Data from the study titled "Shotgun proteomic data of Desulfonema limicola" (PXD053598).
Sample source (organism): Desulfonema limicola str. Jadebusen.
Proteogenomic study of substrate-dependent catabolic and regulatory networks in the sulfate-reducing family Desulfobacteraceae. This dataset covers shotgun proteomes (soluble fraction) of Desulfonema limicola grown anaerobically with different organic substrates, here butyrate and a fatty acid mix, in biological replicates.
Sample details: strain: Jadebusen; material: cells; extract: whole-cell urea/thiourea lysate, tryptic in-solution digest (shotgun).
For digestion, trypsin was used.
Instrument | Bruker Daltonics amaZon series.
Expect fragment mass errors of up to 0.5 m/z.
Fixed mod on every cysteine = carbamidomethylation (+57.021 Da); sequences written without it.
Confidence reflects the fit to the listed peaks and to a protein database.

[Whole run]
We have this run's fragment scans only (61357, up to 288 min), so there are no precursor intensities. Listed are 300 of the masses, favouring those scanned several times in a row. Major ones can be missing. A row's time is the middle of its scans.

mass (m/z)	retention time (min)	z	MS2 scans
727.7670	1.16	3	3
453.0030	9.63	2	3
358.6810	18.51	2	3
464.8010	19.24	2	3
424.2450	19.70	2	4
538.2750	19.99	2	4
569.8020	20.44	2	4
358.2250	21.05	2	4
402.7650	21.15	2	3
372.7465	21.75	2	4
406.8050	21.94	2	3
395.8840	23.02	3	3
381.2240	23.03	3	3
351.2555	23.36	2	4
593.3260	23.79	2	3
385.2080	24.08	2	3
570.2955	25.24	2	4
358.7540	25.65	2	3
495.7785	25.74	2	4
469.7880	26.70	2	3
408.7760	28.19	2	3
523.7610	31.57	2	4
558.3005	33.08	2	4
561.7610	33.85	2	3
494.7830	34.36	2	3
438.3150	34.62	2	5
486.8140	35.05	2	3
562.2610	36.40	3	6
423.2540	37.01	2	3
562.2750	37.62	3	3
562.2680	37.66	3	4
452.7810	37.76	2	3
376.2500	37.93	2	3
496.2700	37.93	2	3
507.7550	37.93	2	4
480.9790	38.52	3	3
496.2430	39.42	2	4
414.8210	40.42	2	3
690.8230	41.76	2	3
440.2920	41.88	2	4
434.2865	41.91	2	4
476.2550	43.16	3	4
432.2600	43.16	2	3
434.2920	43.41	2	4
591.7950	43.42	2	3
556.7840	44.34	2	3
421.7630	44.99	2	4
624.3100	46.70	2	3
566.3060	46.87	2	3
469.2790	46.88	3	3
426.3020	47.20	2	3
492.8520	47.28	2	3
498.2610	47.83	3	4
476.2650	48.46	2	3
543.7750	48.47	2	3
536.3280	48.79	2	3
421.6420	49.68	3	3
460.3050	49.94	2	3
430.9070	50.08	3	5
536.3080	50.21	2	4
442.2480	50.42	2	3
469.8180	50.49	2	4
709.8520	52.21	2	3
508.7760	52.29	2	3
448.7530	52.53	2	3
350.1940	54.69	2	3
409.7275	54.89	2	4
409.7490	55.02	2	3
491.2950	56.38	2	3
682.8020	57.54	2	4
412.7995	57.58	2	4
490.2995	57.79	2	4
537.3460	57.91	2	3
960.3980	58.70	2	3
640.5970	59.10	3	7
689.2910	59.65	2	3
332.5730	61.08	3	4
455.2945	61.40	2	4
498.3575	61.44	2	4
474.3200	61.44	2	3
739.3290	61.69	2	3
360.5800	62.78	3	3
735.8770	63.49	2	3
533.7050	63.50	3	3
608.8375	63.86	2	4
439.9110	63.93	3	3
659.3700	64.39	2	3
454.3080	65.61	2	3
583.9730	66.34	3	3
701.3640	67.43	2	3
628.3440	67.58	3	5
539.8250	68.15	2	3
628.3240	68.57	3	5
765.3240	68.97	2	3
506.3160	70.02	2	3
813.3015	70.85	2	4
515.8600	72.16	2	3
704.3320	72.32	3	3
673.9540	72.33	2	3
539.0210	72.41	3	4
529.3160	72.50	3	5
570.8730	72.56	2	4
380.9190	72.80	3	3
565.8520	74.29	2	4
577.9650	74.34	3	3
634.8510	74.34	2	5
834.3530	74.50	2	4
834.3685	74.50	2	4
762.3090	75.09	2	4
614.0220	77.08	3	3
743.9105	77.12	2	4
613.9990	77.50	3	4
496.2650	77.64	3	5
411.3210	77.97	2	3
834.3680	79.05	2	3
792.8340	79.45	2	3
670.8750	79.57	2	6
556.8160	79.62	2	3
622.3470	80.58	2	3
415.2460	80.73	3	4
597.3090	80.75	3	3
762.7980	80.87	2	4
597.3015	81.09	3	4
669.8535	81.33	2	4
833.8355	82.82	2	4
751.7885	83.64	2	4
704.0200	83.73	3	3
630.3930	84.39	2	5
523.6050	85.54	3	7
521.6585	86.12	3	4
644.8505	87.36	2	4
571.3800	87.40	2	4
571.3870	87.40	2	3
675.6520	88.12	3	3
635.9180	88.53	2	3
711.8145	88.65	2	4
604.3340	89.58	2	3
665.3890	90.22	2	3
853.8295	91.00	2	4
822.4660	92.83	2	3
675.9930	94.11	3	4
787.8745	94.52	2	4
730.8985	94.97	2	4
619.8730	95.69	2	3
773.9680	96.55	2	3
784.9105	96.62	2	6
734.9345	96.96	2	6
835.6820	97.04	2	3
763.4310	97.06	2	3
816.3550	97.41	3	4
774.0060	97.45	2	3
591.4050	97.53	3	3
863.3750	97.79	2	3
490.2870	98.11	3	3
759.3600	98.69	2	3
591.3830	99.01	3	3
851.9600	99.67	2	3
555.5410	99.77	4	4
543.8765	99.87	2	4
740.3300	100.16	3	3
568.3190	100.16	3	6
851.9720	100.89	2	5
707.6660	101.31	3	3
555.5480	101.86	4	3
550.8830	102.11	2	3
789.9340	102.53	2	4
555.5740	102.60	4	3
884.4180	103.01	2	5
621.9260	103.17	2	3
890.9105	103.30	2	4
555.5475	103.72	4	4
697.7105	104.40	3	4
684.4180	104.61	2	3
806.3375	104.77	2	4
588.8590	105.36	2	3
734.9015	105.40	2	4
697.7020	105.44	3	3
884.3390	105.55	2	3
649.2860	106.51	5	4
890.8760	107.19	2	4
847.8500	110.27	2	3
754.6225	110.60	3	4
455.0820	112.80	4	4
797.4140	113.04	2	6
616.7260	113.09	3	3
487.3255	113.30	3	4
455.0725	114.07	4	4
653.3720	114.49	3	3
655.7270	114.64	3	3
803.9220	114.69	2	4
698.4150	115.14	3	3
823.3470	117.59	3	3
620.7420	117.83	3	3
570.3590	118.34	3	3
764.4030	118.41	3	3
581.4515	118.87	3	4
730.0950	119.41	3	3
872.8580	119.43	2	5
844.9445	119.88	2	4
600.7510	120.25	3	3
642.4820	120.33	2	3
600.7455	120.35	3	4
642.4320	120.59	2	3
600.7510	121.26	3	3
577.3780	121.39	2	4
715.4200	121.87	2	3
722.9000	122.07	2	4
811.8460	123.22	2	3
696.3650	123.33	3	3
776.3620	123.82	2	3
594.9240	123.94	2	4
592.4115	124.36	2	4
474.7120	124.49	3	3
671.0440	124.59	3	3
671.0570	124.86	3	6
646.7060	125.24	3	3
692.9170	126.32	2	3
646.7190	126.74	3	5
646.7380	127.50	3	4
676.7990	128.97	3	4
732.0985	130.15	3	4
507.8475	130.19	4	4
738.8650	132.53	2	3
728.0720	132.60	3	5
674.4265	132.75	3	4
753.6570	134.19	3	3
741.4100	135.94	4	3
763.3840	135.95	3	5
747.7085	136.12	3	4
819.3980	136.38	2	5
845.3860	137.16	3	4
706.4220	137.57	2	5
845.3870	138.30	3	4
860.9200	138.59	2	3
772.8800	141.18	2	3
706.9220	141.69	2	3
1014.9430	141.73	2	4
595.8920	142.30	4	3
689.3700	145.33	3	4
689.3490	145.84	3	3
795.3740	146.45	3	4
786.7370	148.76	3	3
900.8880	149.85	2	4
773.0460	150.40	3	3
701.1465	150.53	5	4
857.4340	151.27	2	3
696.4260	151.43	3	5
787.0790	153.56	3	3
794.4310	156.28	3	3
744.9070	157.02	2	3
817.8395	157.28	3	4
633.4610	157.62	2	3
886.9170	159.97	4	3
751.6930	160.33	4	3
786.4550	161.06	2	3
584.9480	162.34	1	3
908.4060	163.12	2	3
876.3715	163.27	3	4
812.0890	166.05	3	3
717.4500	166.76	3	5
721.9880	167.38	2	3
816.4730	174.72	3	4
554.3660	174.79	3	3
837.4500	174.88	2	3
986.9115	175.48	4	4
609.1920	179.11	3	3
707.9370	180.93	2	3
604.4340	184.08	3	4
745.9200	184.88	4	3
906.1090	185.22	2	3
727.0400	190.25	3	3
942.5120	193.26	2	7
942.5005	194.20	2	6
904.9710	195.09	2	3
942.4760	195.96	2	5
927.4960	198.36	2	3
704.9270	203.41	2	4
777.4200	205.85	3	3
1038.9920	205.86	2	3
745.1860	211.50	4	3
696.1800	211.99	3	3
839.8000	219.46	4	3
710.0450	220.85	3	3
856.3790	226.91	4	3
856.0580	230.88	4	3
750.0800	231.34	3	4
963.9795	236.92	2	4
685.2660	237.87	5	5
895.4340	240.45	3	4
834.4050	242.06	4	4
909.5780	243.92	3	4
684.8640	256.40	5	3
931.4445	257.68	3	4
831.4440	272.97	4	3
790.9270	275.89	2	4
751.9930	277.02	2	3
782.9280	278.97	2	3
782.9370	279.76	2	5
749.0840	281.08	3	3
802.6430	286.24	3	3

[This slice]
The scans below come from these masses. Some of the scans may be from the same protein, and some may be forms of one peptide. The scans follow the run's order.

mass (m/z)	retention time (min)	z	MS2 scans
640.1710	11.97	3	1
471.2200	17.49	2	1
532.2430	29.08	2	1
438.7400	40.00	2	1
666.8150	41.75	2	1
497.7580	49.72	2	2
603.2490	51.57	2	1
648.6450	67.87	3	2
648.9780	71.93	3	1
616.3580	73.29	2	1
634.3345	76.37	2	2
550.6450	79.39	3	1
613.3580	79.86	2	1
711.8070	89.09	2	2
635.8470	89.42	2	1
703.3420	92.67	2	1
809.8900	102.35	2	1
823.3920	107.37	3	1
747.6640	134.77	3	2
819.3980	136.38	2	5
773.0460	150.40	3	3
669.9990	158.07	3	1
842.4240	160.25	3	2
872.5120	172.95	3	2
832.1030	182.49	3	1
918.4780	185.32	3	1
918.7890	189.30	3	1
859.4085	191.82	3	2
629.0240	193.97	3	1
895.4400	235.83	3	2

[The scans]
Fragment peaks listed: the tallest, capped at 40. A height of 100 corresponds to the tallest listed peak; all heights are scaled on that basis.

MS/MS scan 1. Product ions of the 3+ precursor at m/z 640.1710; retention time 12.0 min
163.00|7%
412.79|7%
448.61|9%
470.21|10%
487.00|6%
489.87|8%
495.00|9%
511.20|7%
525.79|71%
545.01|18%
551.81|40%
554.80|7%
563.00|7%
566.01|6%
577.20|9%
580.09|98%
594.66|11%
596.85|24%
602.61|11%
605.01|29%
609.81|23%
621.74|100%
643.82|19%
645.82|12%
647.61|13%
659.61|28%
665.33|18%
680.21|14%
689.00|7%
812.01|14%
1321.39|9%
ID: not identified

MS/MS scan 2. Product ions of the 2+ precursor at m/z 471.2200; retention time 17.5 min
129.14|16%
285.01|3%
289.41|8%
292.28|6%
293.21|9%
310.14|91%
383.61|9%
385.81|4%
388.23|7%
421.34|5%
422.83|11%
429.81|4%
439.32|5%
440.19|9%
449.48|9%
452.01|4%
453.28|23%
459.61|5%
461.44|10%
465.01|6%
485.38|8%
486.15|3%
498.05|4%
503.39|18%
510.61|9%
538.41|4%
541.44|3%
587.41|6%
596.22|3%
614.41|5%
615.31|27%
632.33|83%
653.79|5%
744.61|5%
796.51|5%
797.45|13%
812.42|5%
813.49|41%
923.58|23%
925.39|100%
ID: KCVDEYK
Match confidence: fair
Source protein: Acetyl-CoA decarbonylase/synthase complex, subunit delta (cdhD, A0A975B9A4), if the peptide is right
Ion assignments: [(310.14, "y2"), (632.33, "b5"), (813.49, "y6"), (615.31, "b5-NH3"), (503.39, "b4"), (129.14, "y1-H2O"), (293.21, "y2-NH3"), (289.41, "b2"), (485.38, "b4-H2O"), (388.23, "b3"), (292.28, "y2-H2O"), (614.41, "b5-H2O"), (439.32, "y3"), (796.51, "y6-NH3"), (421.34, "y3-H2O")]

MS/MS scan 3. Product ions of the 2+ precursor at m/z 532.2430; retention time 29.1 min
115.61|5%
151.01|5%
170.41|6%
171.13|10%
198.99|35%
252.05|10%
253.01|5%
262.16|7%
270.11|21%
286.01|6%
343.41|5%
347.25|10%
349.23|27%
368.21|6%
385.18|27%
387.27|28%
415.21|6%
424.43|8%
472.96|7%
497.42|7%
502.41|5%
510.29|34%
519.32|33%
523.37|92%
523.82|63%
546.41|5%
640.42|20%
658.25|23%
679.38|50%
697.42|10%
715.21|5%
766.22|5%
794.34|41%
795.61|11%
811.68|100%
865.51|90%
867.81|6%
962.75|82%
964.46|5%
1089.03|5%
ID: TPADCIGSSR
Match confidence: firm
Source protein: Sulfite reductase, dissimilatory-type, subunit alpha (dsrA, A0A975GFS2)
Ion assignments: [(523.37, "prec-H2O 2+"), (865.51, "y8"), (679.38, "y6"), (794.34, "y7"), (198.99, "b2"), (519.32, "y5"), (349.23, "y3"), (385.18, "b4"), (658.25, "b6"), (270.11, "b3"), (640.42, "b6-H2O"), (697.42, "b7-H2O"), (252.05, "b3-H2O"), (171.13, "a2"), (262.16, "y2"), (368.21, "b4-NH3"), (715.21, "b7"), (502.41, "y5-NH3")]

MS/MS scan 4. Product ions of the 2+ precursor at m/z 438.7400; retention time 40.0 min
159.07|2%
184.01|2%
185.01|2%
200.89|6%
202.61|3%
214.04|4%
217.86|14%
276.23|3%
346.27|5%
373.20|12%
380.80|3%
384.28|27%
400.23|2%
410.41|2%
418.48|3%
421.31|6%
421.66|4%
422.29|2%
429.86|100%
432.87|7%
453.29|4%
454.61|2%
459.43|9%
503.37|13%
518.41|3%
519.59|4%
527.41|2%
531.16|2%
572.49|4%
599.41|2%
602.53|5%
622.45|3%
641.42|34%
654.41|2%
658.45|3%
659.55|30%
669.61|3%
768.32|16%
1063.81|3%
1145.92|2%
ID: GCSILAGAK
Match confidence: firm
Source protein: Sulfite reductase, dissimilatory-type, subunit alpha (dsrA, A0A975GFS2)
Ion assignments: [(429.86, "prec-H2O 2+"), (641.42, "b7-H2O"), (659.55, "y7"), (217.86, "b2 or y2"), (503.37, "a5"), (459.43, "y5"), (346.27, "y4"), (602.53, "b6"), (572.49, "y6"), (418.48, "b4"), (400.23, "b4-H2O")]

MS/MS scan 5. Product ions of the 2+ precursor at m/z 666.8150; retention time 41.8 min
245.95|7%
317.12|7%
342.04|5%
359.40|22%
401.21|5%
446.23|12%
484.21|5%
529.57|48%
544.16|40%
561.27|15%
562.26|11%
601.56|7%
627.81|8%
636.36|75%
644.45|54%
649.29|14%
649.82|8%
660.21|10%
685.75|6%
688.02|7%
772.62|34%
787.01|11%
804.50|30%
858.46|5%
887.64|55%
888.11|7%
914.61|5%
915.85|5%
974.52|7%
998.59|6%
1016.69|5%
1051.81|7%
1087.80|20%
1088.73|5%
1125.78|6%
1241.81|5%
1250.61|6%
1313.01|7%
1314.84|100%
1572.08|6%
ID: MNAEDKDAVLAR
Match confidence: firm
Source protein: 3-hydroxybutyryl-CoA dehydrogenase (hbd, A0A975GHS0)
Ion assignments: [(887.64, "y8"), (644.45, "y6"), (529.57, "y5"), (772.62, "y7"), (804.50, "b7"), (359.40, "y3"), (1087.80, "y10"), (561.27, "b5"), (446.23, "b4"), (317.12, "b3"), (601.56, "y11 2+"), (974.52, "b9"), (998.59, "y9-H2O"), (1088.73, "y10 M+1"), (858.46, "b8-NH3"), (1016.69, "y9")]

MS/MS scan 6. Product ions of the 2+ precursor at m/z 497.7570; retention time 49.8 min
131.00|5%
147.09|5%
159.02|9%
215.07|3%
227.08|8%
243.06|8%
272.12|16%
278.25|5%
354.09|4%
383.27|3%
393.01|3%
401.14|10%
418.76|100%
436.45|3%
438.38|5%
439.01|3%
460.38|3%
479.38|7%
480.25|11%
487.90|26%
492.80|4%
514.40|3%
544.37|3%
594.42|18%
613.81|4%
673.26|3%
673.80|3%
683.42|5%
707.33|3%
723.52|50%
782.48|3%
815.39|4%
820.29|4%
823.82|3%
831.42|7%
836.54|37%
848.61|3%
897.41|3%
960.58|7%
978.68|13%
ID: SAIEDNFAK
Match confidence: firm
Source protein: Uncharacterized protein (dnl_32720, A0A975GH24)
Ion assignments: [(418.76, "y7 2+"), (723.52, "y6"), (836.54, "y7"), (594.42, "y5"), (272.12, "b3"), (401.14, "b4"), (159.02, "b2"), (479.38, "y4"), (831.42, "b8-NH3"), (147.09, "y1"), (131.00, "a2"), (848.61, "b8"), (383.27, "b4-H2O")]

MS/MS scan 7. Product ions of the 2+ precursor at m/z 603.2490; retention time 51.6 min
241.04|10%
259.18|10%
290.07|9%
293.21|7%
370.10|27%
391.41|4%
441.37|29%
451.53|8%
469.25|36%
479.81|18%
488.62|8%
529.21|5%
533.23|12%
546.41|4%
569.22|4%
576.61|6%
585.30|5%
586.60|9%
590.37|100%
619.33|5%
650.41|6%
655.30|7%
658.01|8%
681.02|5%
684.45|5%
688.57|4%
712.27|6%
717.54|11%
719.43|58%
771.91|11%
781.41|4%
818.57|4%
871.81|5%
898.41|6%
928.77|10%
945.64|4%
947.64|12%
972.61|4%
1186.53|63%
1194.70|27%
ID: EEEVEGGWDR
Match confidence: firm
Source protein: Sulfite reductase, dissimilatory-type, subunit alpha (dsrA, A0A975GFS2)
Ion assignments: [(590.37, "y5"), (719.43, "y6"), (469.25, "b4-H2O"), (370.10, "b3-H2O"), (947.64, "y8"), (533.23, "y4"), (259.18, "b2"), (241.04, "b2-H2O"), (290.07, "y2"), (655.30, "b6-H2O"), (712.27, "b7-H2O"), (898.41, "b8-H2O"), (818.57, "y7")]

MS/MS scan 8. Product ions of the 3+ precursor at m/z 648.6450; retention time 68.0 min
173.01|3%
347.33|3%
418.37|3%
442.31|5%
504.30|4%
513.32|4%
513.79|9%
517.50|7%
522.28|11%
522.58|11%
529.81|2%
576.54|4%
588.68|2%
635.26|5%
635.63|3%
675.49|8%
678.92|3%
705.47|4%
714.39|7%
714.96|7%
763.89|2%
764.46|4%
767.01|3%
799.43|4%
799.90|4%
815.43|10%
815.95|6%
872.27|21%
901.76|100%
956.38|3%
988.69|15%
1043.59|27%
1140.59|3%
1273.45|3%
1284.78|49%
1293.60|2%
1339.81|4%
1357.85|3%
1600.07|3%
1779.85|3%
ID: SIDPNDKDASPESAVATVK
Match confidence: firm
Source protein: Acetyl-CoA decarbonylase/synthase complex, subunit delta (cdhD, A0A975B9A4)
Ion assignments: [(901.76, "y9"), (1284.78, "y13-H2O"), (1043.59, "b10"), (872.27, "y17 2+"), (988.69, "y10"), (522.28, "b10 2+"), (675.49, "y7"), (517.50, "y5"), (714.39, "b14 2+"), (442.31, "y9-H2O 2+"), (635.26, "b12 2+"), (705.47, "b14-H2O 2+"), (799.43, "b16 2+"), (513.32, "b10-H2O 2+"), (347.33, "y3"), (418.37, "y4"), (678.92, "b13 2+"), (1140.59, "b11"), (763.89, "b15 2+"), (588.68, "y6")]

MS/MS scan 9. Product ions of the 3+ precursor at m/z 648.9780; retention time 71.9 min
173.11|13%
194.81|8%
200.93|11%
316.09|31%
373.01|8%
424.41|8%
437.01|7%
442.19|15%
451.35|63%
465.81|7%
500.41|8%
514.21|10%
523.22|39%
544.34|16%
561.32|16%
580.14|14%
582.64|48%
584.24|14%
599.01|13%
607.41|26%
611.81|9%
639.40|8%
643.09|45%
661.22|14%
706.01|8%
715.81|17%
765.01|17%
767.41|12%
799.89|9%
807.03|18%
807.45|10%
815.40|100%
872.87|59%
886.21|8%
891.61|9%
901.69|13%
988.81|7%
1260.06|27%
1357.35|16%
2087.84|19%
ID: SIDPN(+0.98)DKDASPESAVATVK
Match confidence: good
Source protein: Acetyl-CoA decarbonylase/synthase complex, subunit delta (cdhD, A0A975B9A4)
Ion assignments: [(815.40, "y16 2+"), (451.35, "y9 2+"), (872.87, "y17 2+"), (582.64, "y17 3+"), (523.22, "b10 2+"), (316.09, "b3"), (1357.35, "b13"), (442.19, "y9-H2O 2+"), (173.11, "a2"), (200.93, "b2"), (514.21, "b10-NH3 2+ or b10-H2O 2+"), (891.61, "b18-NH3 2+"), (799.89, "b16 2+"), (706.01, "b14-H2O 2+ or b14-NH3 2+"), (886.21, "b8"), (500.41, "y5-NH3")]

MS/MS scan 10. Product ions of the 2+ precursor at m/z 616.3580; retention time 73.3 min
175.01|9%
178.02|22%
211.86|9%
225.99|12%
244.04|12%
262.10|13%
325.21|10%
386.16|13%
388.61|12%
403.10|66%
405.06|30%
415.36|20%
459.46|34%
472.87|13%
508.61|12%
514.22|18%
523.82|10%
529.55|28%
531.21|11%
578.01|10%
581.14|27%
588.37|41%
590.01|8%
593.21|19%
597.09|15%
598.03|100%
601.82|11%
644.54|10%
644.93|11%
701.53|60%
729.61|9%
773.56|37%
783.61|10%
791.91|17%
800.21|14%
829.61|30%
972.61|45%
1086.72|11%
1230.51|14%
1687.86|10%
ID: SSLDKIEAQIK
Match confidence: firm
Source protein: Acetyl-CoA decarbonylase/synthase complex, subunit delta (cdhD, A0A975B9A4)
Ion assignments: [(403.10, "b4"), (701.53, "y6"), (972.61, "b9"), (588.37, "y5"), (773.56, "b7"), (459.46, "y4"), (829.61, "y7"), (529.55, "y9 2+"), (415.36, "y7 2+"), (514.22, "b5-NH3"), (472.87, "y8 2+"), (388.61, "y3"), (531.21, "b5"), (644.54, "b6"), (175.01, "b2")]

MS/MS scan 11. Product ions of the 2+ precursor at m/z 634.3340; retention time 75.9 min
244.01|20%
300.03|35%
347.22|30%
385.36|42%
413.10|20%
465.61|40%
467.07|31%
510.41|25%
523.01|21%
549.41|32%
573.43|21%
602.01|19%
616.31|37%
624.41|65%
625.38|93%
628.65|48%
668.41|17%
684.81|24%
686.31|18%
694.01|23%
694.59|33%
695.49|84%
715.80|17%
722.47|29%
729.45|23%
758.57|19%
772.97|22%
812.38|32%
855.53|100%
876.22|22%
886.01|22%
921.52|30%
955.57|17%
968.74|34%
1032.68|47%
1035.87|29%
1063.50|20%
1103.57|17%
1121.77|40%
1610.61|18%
ID: LGEICGQYLSK
Match confidence: firm
Source protein: Single-stranded DNA-binding protein (ssb1, A0A975GEW8)
Ion assignments: [(855.53, "y7"), (625.38, "prec-H2O 2+"), (695.49, "y6"), (385.36, "a4"), (1121.77, "b10"), (300.03, "b3"), (968.74, "y8"), (549.41, "y9 2+"), (347.22, "y3"), (921.52, "b8"), (510.41, "y4"), (573.43, "b5"), (413.10, "b4"), (758.57, "b7"), (1103.57, "b10-H2O")]

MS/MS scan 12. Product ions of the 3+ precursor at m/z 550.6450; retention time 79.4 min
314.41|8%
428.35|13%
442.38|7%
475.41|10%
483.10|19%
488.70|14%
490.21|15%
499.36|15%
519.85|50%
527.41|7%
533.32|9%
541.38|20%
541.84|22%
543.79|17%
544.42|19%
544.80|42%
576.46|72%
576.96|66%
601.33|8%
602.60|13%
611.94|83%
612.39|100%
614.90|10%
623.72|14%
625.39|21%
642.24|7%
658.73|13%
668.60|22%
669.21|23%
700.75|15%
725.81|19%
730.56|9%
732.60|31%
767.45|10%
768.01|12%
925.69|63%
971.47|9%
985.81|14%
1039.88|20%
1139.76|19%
ID: VSQLALLPQGKPEAAK
Match confidence: good
Source protein: Succinate dehydrogenase and fumarate reductase iron-sulfur protein (sdhB, A0A975B7D5)
Ion assignments: [(611.94, "y12 2+"), (576.46, "y11 2+"), (925.69, "y9"), (519.85, "y10 2+"), (544.80, "prec-H2O 3+"), (732.60, "y14 2+"), (668.60, "y13 2+"), (625.39, "y6-H2O"), (499.36, "b5"), (700.75, "y7"), (428.35, "b4")]

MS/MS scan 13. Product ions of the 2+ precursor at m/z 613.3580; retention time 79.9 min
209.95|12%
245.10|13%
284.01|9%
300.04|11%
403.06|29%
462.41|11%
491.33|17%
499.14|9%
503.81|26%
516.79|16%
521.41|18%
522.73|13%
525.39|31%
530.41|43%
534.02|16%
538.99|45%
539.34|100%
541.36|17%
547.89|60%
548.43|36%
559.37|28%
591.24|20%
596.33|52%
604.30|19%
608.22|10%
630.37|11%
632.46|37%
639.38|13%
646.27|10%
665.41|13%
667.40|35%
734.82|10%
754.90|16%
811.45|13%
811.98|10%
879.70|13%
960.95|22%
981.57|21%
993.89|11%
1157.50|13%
ID: GNKGPAAANVTIL
Match confidence: firm
Source protein: Major cold shock protein (cspA1, A0A975GG40)
Ion assignments: [(547.89, "b12 2+"), (596.33, "b7"), (667.40, "b8"), (525.39, "b6"), (559.37, "y5"), (981.57, "b11"), (604.30, "prec-H2O 2+"), (491.33, "b11 2+"), (541.36, "y5-H2O"), (245.10, "y2"), (639.38, "a8"), (630.37, "y6")]

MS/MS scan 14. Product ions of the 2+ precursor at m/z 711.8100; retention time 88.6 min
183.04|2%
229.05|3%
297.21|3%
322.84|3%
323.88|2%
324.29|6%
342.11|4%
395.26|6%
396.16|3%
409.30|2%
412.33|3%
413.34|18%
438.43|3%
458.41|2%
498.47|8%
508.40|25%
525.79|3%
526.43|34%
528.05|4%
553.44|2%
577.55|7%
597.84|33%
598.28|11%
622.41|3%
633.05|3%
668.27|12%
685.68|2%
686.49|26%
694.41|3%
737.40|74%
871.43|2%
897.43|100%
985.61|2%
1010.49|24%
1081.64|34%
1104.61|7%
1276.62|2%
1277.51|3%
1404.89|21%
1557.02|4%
ID: EVIALCPSDCMK
Match confidence: firm
Source protein: Sulfite reductase, dissimilatory-type, subunit alpha (dsrA, A0A975GFS2)
Ion assignments: [(897.43, "y7"), (737.40, "y6"), (1081.64, "y9"), (526.43, "b5"), (597.84, "y10 2+"), (686.49, "b6"), (508.40, "b5-H2O"), (1010.49, "y8"), (413.34, "b4"), (498.47, "a5"), (324.29, "b3-H2O"), (395.26, "b4-H2O"), (622.41, "y5-H2O"), (438.43, "y3"), (985.61, "b9"), (553.44, "y4")]

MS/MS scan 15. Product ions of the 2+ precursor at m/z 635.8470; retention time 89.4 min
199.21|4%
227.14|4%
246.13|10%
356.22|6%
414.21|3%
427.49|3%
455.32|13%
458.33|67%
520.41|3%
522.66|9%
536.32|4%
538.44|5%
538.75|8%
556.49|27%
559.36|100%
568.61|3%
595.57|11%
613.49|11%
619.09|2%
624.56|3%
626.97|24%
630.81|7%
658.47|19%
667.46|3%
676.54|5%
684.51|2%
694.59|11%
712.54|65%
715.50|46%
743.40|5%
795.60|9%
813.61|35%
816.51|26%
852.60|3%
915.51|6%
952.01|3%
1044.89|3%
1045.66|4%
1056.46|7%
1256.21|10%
ID: LLEVTGVTPDAR
Match confidence: firm
Source protein: Sulfite reductase, dissimilatory-type, subunit alpha (dsrA, A0A975GFS2)
Ion assignments: [(559.36, "y5"), (458.33, "y4"), (712.54, "b7"), (715.50, "y7"), (813.61, "b8"), (556.49, "b5"), (816.51, "y8"), (626.97, "prec-H2O 2+"), (658.47, "y6"), (455.32, "b4"), (595.57, "b6-H2O"), (613.49, "b6"), (694.59, "b7-H2O"), (246.13, "y2"), (795.60, "b8-H2O"), (522.66, "y10 2+"), (356.22, "b3"), (915.51, "y9"), (538.44, "b5-H2O"), (199.21, "a2"), (227.14, "b2"), (427.49, "a4"), (684.51, "a7")]

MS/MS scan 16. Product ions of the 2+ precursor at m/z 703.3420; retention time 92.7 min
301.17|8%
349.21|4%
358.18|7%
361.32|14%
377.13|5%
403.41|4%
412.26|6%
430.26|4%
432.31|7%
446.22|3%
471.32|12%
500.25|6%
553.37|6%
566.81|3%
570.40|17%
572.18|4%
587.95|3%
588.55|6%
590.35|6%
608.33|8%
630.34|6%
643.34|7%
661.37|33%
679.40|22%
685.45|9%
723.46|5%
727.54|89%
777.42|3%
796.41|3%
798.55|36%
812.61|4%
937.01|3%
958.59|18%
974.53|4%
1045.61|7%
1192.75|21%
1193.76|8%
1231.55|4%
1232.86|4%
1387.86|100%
ID: VNSFCAPPTAWR
Match confidence: firm
Source protein: AMP binding domains-containing protein (dnl_54330, A0A975GIX6)
Ion assignments: [(727.54, "y6"), (798.55, "y7"), (661.37, "b6-H2O"), (679.40, "b6"), (1192.75, "y10"), (958.59, "y8"), (361.32, "y2"), (608.33, "b5"), (301.17, "b3"), (1193.76, "y10 M+1"), (1045.61, "b10"), (432.31, "y3"), (553.37, "y9 2+"), (630.34, "y5"), (590.35, "b5-H2O"), (430.26, "b4-H2O"), (974.53, "b9"), (1231.55, "b11"), (587.95, "y10-H2O 2+")]

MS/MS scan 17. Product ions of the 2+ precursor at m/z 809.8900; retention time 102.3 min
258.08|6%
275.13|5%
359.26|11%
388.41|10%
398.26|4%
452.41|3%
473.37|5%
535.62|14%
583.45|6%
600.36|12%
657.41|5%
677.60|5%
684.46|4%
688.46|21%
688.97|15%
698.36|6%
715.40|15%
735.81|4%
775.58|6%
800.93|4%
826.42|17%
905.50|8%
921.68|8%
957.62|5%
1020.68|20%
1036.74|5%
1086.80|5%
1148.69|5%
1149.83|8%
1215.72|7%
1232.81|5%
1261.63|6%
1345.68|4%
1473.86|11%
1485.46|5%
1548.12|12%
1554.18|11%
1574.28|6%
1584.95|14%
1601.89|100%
ID: TPAQANDFPGFIANR
Match confidence: fair
Source protein: 3-hydroxybutyryl-CoA dehydrogenase (hbd, A0A975GHS0), if the peptide is right
Ion assignments: [(921.68, "y8"), (583.45, "b6"), (698.36, "b7"), (677.60, "y6"), (473.37, "y4"), (1036.74, "y9"), (800.93, "prec-H2O 2+"), (398.26, "b4"), (452.41, "b5-NH3")]

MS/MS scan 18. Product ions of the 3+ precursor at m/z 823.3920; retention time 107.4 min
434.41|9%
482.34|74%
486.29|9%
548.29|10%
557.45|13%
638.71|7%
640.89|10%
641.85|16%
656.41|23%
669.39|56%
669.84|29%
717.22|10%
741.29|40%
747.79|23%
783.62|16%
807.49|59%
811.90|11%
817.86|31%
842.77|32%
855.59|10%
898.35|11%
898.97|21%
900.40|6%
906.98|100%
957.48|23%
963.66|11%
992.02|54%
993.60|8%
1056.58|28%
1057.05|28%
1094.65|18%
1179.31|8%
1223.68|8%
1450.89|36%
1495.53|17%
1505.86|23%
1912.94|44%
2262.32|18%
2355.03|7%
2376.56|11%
ID: IDQEAVQAYIGGEMPPNAGAHSGR
Match confidence: firm
Source protein: Sulfite reductase, dissimilatory-type, subunit alpha (dsrA, A0A975GFS2)
Ion assignments: [(906.98, "y18 2+"), (482.34, "y10 2+"), (807.49, "y16 2+"), (669.39, "y14 2+"), (992.02, "y20 2+"), (1450.89, "y15"), (842.77, "y17 2+"), (817.86, "prec-H2O 3+"), (1056.58, "y21 2+"), (656.41, "b6"), (747.79, "y22 3+"), (1505.86, "b14"), (1094.65, "y11"), (557.45, "b5"), (963.66, "y10"), (855.59, "b8"), (717.22, "y15-H2O 2+"), (640.89, "y13 2+"), (486.29, "b4"), (1223.68, "y12"), (2355.03, "y23")]

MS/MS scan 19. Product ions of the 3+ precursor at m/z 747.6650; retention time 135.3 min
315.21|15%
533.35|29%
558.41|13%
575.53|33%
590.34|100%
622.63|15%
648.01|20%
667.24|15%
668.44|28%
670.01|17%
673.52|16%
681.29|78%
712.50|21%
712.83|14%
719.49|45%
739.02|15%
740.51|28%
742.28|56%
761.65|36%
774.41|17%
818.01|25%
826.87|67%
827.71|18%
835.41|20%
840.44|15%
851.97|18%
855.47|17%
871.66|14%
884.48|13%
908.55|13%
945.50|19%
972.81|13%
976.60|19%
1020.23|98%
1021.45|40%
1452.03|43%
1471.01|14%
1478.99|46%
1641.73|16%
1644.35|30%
Relative to scan 7, this peptide measures about 1035.49 Da heavier. The peaks in common include scan 7's y4, y5 and y6.
ID: SNPYIFWKEEEVEGGWDR
Match confidence: firm
Source protein: Sulfite reductase, dissimilatory-type, subunit alpha (dsrA, A0A975GFS2)
Ion assignments: [(590.34, "y5"), (1020.23, "y16 2+"), (826.87, "b13 2+"), (719.49, "y6"), (761.65, "b12 2+"), (575.53, "b5"), (533.35, "y4"), (712.50, "b11 2+"), (648.01, "b10 2+"), (976.60, "b16 2+"), (667.24, "y11 2+"), (558.41, "b5-NH3"), (908.55, "b7")]

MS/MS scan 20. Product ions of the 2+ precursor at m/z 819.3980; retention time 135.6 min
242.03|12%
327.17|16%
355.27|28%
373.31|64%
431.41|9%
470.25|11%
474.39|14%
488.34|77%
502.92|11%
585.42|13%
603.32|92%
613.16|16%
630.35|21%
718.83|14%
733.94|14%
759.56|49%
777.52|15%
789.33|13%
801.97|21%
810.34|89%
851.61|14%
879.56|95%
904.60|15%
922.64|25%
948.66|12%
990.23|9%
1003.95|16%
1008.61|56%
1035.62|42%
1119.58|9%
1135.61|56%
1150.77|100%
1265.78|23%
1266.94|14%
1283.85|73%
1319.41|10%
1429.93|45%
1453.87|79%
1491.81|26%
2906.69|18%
ID: ALGLFQEYIDDPEK
Match confidence: firm
Source protein: AMP binding domains-containing protein (dnl_54330, A0A975GIX6)
Ion assignments: [(1150.77, "b10"), (879.56, "y7"), (603.32, "y5"), (810.34, "prec-H2O 2+"), (1453.87, "y12"), (488.34, "y4"), (1283.85, "y10"), (373.31, "y3"), (1008.61, "y8"), (759.56, "b7"), (1035.62, "b9"), (355.27, "b4 or y3-H2O"), (1491.81, "b13"), (922.64, "b8"), (1265.78, "b11"), (630.35, "b6"), (904.60, "b8-H2O"), (1266.94, "b11 M+1"), (474.39, "a5"), (585.42, "y5-H2O"), (1119.58, "y9-NH3"), (431.41, "y7-H2O 2+")]

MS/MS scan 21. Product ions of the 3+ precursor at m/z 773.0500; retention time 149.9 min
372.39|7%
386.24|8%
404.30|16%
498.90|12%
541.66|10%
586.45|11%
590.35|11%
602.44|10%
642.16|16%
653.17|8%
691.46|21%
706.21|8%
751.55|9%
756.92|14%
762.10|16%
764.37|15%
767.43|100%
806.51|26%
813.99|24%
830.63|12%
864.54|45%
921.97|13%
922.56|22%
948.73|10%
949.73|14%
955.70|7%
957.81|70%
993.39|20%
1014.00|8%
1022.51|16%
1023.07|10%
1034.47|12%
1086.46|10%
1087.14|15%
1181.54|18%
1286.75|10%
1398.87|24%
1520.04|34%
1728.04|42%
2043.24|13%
ID: ERGDQLALIWTDLDTDAEQK
Match confidence: firm
Source protein: AMP binding domains-containing protein (dnl_54330, A0A975GIX6)
Ion assignments: [(767.43, "prec-H2O 3+"), (957.81, "b17 2+"), (864.54, "b15 2+"), (1728.04, "b15"), (806.51, "y7"), (813.99, "b14 2+"), (1398.87, "b12"), (691.46, "y6"), (404.30, "y3"), (2043.24, "b18"), (498.90, "b9 2+"), (1034.47, "y9"), (586.45, "b5"), (590.35, "y5"), (1086.46, "b19 2+ or y19-NH3 2+"), (948.73, "b17-H2O 2+")]

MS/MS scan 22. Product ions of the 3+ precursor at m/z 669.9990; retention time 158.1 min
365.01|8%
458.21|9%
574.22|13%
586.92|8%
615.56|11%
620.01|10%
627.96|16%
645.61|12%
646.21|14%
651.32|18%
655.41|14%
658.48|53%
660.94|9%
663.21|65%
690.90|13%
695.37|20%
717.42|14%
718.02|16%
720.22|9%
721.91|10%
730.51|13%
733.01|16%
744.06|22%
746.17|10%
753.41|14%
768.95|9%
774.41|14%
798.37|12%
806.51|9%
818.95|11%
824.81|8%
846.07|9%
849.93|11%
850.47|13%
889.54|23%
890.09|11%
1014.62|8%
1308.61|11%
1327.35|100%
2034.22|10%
ID: MVSTFLDQATWLPGEGKK
Match confidence: good
Source protein: Uncharacterized protein (dnl_32720, A0A975GH24)
Ion assignments: [(889.54, "y16 2+"), (651.32, "a6"), (774.41, "b14 2+"), (615.56, "y6"), (721.91, "y13 2+"), (746.17, "b13 2+"), (846.07, "y15 2+"), (458.21, "y8 2+"), (365.01, "y7 2+")]

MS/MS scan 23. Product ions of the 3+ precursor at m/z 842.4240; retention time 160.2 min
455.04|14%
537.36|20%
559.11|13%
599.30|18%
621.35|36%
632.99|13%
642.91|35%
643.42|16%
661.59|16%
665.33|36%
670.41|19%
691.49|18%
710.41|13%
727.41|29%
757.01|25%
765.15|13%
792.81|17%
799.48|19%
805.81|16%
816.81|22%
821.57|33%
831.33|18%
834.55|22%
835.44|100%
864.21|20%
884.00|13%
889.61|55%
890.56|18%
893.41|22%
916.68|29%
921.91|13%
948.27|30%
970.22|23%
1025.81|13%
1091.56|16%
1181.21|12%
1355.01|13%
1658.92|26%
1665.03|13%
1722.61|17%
ID: NLGQASIDLTALSPAPDLTIEEEK
Match confidence: good
Source protein: Acetyl-CoA decarbonylase/synthase complex, subunit delta (cdhD, A0A975B9A4)
Ion assignments: [(889.61, "b18 2+"), (621.35, "y11 2+"), (665.33, "y12 2+"), (642.91, "b13 2+"), (757.01, "y14 2+"), (537.36, "y9 2+"), (864.21, "y16 2+"), (799.48, "b8"), (691.49, "b14 2+"), (599.30, "b12 2+"), (921.91, "y17 2+"), (1665.03, "b17"), (1181.21, "b23-H2O 2+")]

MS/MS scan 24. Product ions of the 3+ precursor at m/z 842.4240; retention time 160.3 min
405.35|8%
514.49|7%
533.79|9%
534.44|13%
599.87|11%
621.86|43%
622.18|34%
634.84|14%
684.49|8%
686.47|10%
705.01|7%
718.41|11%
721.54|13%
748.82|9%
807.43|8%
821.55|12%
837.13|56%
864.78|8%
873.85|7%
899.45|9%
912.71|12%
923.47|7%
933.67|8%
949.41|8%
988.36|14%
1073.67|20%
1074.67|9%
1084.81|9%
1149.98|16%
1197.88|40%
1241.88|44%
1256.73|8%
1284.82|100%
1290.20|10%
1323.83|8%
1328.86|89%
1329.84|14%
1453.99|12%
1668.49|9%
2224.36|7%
ID: NLGQASIDLTALSPAPDLTIEEEK
Match confidence: good
Source protein: Acetyl-CoA decarbonylase/synthase complex, subunit delta (cdhD, A0A975B9A4)
Ion assignments: [(1284.82, "b13"), (1328.86, "y12"), (1241.88, "y11"), (1197.88, "b12"), (1073.67, "y9"), (1149.98, "y22 2+"), (1329.84, "y12 M+1"), (534.44, "y4"), (721.54, "y13 2+"), (912.71, "b9"), (1084.81, "b11"), (1074.67, "y9 M+1"), (405.35, "y3"), (684.49, "b7"), (807.43, "y15 2+"), (2224.36, "y21-NH3")]

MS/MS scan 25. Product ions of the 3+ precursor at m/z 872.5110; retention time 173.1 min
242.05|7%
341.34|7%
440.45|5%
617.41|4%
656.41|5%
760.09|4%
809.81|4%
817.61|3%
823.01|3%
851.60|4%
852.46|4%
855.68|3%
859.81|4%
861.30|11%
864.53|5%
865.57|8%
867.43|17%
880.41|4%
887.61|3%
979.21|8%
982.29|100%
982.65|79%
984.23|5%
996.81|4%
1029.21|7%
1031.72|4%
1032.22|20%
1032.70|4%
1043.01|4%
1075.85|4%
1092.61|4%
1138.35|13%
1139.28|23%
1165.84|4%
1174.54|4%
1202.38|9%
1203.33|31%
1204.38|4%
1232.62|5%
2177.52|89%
ID: VLGAVNVPLIVWGVGNPQKDEAVLK
Match confidence: good
Source protein: Acetyl-CoA decarbonylase/synthase complex, subunit delta (cdhD, A0A975B9A4)
Ion assignments: [(982.29, "y18 2+"), (1138.35, "y21 2+"), (1202.38, "y23 2+"), (1029.21, "b20 2+"), (656.41, "y6-H2O"), (440.45, "b5"), (1031.72, "y19 2+"), (1075.85, "b11")]

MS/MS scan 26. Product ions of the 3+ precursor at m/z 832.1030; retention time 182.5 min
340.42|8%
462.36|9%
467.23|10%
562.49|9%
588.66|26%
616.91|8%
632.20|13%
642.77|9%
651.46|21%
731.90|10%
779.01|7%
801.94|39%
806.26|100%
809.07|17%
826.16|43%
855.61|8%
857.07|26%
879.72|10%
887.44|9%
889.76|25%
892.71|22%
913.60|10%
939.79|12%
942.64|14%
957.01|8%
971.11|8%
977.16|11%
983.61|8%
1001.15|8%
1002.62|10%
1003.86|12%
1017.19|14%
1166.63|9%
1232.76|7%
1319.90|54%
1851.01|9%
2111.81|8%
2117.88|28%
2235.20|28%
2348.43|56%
ID: HETPLLNQLESGPWPSFVSDLK
Match confidence: good
Source protein: Sulfite reductase, dissimilatory-type, subunit alpha (dsrA, A0A975GFS2)
Ion assignments: [(2348.43, "b21"), (1319.90, "y12 or b12"), (826.16, "prec-H2O 3+"), (801.94, "b14 2+"), (2235.20, "b20"), (588.66, "b10 2+ or y10 2+"), (892.71, "y8"), (651.46, "b12-H2O 2+ or y12-H2O 2+"), (1017.19, "b18 2+"), (632.20, "b11 2+"), (462.36, "y4"), (616.91, "y11 2+"), (340.42, "a3"), (1232.76, "y11")]

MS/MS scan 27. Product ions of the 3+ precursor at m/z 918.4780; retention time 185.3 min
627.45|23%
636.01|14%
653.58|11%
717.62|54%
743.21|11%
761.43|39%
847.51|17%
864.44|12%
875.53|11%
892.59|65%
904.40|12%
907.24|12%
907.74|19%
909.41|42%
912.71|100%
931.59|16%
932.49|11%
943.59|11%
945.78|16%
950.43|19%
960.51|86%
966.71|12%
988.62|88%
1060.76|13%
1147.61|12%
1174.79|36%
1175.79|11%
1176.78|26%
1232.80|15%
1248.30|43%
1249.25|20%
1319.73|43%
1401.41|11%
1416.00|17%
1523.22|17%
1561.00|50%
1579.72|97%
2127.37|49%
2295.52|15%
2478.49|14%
Against scan 26, the neutral mass is about 259.12 Da heavier. The peaks in common include scan 26's y8 and y11. Shifted by that mass, divided by the ion's charge: scan 26's b11 2+ to 761.43 (b13 2+ here), b14 2+ to 931.59 (b16 2+ here).
ID: MKHETPLLNQLESGPWPSFVSDLK
Match confidence: good
Source protein: Sulfite reductase, dissimilatory-type, subunit alpha (dsrA, A0A975GFS2)
Ion assignments: [(912.71, "prec-H2O 3+"), (892.59, "y8"), (717.62, "b12 2+"), (1561.00, "b14-H2O"), (2127.37, "y19"), (1319.73, "y12"), (761.43, "b13 2+"), (1174.79, "b10-H2O"), (627.45, "b5"), (950.43, "b8 or y17-H2O 2+"), (931.59, "b16 2+"), (1232.80, "y11"), (1060.76, "y9-H2O"), (875.53, "y8-NH3"), (653.58, "b11 2+")]

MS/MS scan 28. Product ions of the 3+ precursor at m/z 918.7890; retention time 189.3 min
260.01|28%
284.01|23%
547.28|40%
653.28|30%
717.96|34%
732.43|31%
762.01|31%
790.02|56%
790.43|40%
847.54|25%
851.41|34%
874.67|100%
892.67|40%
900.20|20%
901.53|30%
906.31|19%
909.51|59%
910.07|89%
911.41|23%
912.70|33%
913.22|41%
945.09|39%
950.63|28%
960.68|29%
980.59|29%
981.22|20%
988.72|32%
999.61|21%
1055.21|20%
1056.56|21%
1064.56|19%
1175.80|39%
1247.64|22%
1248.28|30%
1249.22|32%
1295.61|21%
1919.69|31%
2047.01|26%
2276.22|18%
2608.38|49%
ID: MKHETPLLNQLESGPWPSFVSDLK selected as M+1
Match confidence: tentative
Competing matches: MKHETPLLN(+0.98)QLESGPWPSFVSDLK (speculative); MKHETPLLNQ(+0.98)LESGPWPSFVSDLK (speculative)
Source protein: Sulfite reductase, dissimilatory-type, subunit alpha (dsrA, A0A975GFS2)
Ion assignments (best match): [(790.02, "b14 2+"), (892.67, "y8"), (1175.80, "y10"), (717.96, "b12 2+"), (912.70, "prec-H2O 3+"), (653.28, "b11 2+"), (950.63, "b8"), (260.01, "b2 or y2"), (1247.64, "y22 2+ or b22 2+"), (1295.61, "b23-H2O 2+"), (1055.21, "y19-H2O 2+")]

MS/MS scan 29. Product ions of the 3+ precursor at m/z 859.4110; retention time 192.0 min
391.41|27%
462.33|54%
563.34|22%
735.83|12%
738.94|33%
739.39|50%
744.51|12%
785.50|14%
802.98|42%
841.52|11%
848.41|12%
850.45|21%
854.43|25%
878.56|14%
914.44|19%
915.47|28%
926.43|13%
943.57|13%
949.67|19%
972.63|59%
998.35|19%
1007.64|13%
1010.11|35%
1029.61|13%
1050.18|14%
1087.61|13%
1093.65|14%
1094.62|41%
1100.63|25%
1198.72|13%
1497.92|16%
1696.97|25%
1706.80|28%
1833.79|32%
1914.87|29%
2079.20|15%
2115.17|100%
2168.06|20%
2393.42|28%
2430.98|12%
ID: IAMEIWDIKPEDWAESVTAPFK
Match confidence: firm
Source protein: Acetyl-CoA decarbonylase/synthase complex, subunit delta (cdhD, A0A975B9A4)
Ion assignments: [(2115.17, "b18"), (972.63, "b8"), (462.33, "y4"), (802.98, "y14 2+"), (1010.11, "y17 2+"), (738.94, "y13 2+"), (1914.87, "b16"), (391.41, "y3"), (1100.63, "b9"), (563.34, "y5"), (2168.06, "b19-H2O"), (949.67, "y9"), (914.44, "b15 2+"), (878.56, "y8"), (1093.65, "b19 2+"), (1007.64, "b17 2+"), (744.51, "b6")]

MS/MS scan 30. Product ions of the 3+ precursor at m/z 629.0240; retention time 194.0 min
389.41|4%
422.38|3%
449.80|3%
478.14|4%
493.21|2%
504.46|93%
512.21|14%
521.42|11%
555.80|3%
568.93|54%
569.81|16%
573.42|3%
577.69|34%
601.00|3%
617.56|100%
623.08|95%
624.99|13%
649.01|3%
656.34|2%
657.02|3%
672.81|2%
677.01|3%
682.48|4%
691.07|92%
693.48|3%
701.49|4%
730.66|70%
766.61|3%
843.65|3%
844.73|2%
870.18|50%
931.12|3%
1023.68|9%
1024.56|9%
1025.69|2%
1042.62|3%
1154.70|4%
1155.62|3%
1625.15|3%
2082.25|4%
ID: APILDGAQMGSLLIPFIK selected as M+1
Match confidence: fair
Competing matches: APILDGAQ(+0.98)MGSLLIPFIK (speculative)
Source protein: Sulfite reductase, dissimilatory-type, subunit alpha (dsrA, A0A975GFS2)
Ion assignments (best match): [(617.56, "y5"), (623.08, "prec-H2O 3+"), (504.46, "y4"), (691.07, "b14 2+"), (730.66, "y6"), (568.93, "b12-H2O 2+"), (577.69, "b12 2+"), (512.21, "b11-H2O 2+"), (521.42, "b11 2+"), (1024.56, "b11-NH3"), (1023.68, "b11-H2O"), (1154.70, "b12"), (389.41, "y3-H2O"), (478.14, "b10 2+"), (843.65, "y7"), (1155.62, "b12 M+1"), (766.61, "b8"), (1625.15, "b16"), (422.38, "y7 2+"), (1025.69, "b11-NH3 M+1"), (844.73, "y7 M+1")]

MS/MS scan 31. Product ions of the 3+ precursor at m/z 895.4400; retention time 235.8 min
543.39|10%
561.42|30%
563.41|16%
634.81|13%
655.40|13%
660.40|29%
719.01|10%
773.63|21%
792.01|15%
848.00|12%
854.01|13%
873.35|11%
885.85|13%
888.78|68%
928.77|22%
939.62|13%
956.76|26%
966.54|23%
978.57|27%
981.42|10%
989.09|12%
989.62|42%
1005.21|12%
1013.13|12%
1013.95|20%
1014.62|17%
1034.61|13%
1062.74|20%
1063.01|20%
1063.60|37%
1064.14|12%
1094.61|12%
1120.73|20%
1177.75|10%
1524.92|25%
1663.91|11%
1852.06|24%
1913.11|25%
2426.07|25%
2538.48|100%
ID: FESYKPDVIVAFEGLTDLVDDALK
Match confidence: good
Source protein: AMP binding domains-containing protein (dnl_54330, A0A975GIX6)
Ion assignments: [(2538.48, "b23"), (888.78, "y8"), (989.62, "y9"), (561.42, "y5"), (660.40, "y6"), (956.76, "b17 2+"), (966.54, "b8"), (773.63, "y7"), (1063.01, "b19 2+"), (792.01, "b14 2+"), (655.40, "b5"), (1013.13, "b18 2+"), (1177.75, "b21 2+"), (543.39, "y5-H2O")]

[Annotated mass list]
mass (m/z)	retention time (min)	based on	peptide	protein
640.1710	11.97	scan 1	unknown	-
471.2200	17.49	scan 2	KCVDEYK (uncertain)	cdhD, if the peptide is right
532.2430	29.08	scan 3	TPADCIGSSR	dsrA
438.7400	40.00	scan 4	GCSILAGAK	dsrA
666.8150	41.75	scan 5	MNAEDKDAVLAR	hbd
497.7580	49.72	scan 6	SAIEDNFAK	Uncharacterized protein (A0A975GH24)
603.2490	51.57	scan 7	EEEVEGGWDR	dsrA
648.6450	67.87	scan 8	SIDPNDKDASPESAVATVK	cdhD
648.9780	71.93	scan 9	SIDPN(+0.98)DKDASPESAVATVK	cdhD
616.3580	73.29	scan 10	SSLDKIEAQIK	cdhD
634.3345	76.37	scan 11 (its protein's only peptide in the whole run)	LGEICGQYLSK	ssb1 (rests on one peptide)
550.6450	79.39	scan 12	VSQLALLPQGKPEAAK	sdhB
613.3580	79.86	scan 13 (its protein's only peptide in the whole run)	GNKGPAAANVTIL	cspA1 (rests on one peptide)
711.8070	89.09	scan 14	EVIALCPSDCMK	dsrA
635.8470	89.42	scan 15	LLEVTGVTPDAR	dsrA
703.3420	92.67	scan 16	VNSFCAPPTAWR	AMP binding domains-containing protein (A0A975GIX6)
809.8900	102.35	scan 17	TPAQANDFPGFIANR (uncertain)	hbd, if the peptide is right
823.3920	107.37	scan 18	IDQEAVQAYIGGEMPPNAGAHSGR	dsrA
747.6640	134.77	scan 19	SNPYIFWKEEEVEGGWDR	dsrA
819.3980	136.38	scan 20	ALGLFQEYIDDPEK	AMP binding domains-containing protein (A0A975GIX6)
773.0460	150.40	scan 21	ERGDQLALIWTDLDTDAEQK	AMP binding domains-containing protein (A0A975GIX6)
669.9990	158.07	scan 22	MVSTFLDQATWLPGEGKK	Uncharacterized protein (A0A975GH24)
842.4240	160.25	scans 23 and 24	NLGQASIDLTALSPAPDLTIEEEK	cdhD
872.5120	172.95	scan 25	VLGAVNVPLIVWGVGNPQKDEAVLK	cdhD
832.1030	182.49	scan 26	HETPLLNQLESGPWPSFVSDLK	dsrA
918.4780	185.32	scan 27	MKHETPLLNQLESGPWPSFVSDLK	dsrA
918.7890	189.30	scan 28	MKHETPLLNQLESGPWPSFVSDLK selected as M+1 (modification uncertain)	dsrA
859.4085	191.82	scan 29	IAMEIWDIKPEDWAESVTAPFK	cdhD
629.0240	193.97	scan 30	APILDGAQMGSLLIPFIK selected as M+1 (uncertain)	dsrA
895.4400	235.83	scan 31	FESYKPDVIVAFEGLTDLVDDALK	AMP binding domains-containing protein (A0A975GIX6)

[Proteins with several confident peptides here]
- Scans 3, 4, 7, 14, 15, 18, 19, 26, 27, 28 and 30: 10 peptides of Sulfite reductase, dissimilatory-type, subunit alpha (dsrA, A0A975GFS2). These scans cover residues 1-24, 172-181, 245-268, 278-289, 323-349, 390-401 and 408-425 of its 436 residues.
- Scans 6 and 22: 2 peptides of Uncharacterized protein (dnl_32720, A0A975GH24). These scans cover residues 35-52 and 70-78 of its 88 residues.
- Scans 8, 9, 10, 23, 24, 25 and 29: 5 peptides of Acetyl-CoA decarbonylase/synthase complex, subunit delta (cdhD, A0A975B9A4). These scans cover residues 49-70, 98-116, 118-142, 327-350 and 504-514 of its 519 residues. Scan 2 may belong here too.
- Scans 16, 20, 21 and 31: 4 peptides of AMP binding domains-containing protein (dnl_54330, A0A975GIX6). These scans cover residues 56-75, 143-166, 297-308 and 414-427 of its 585 residues.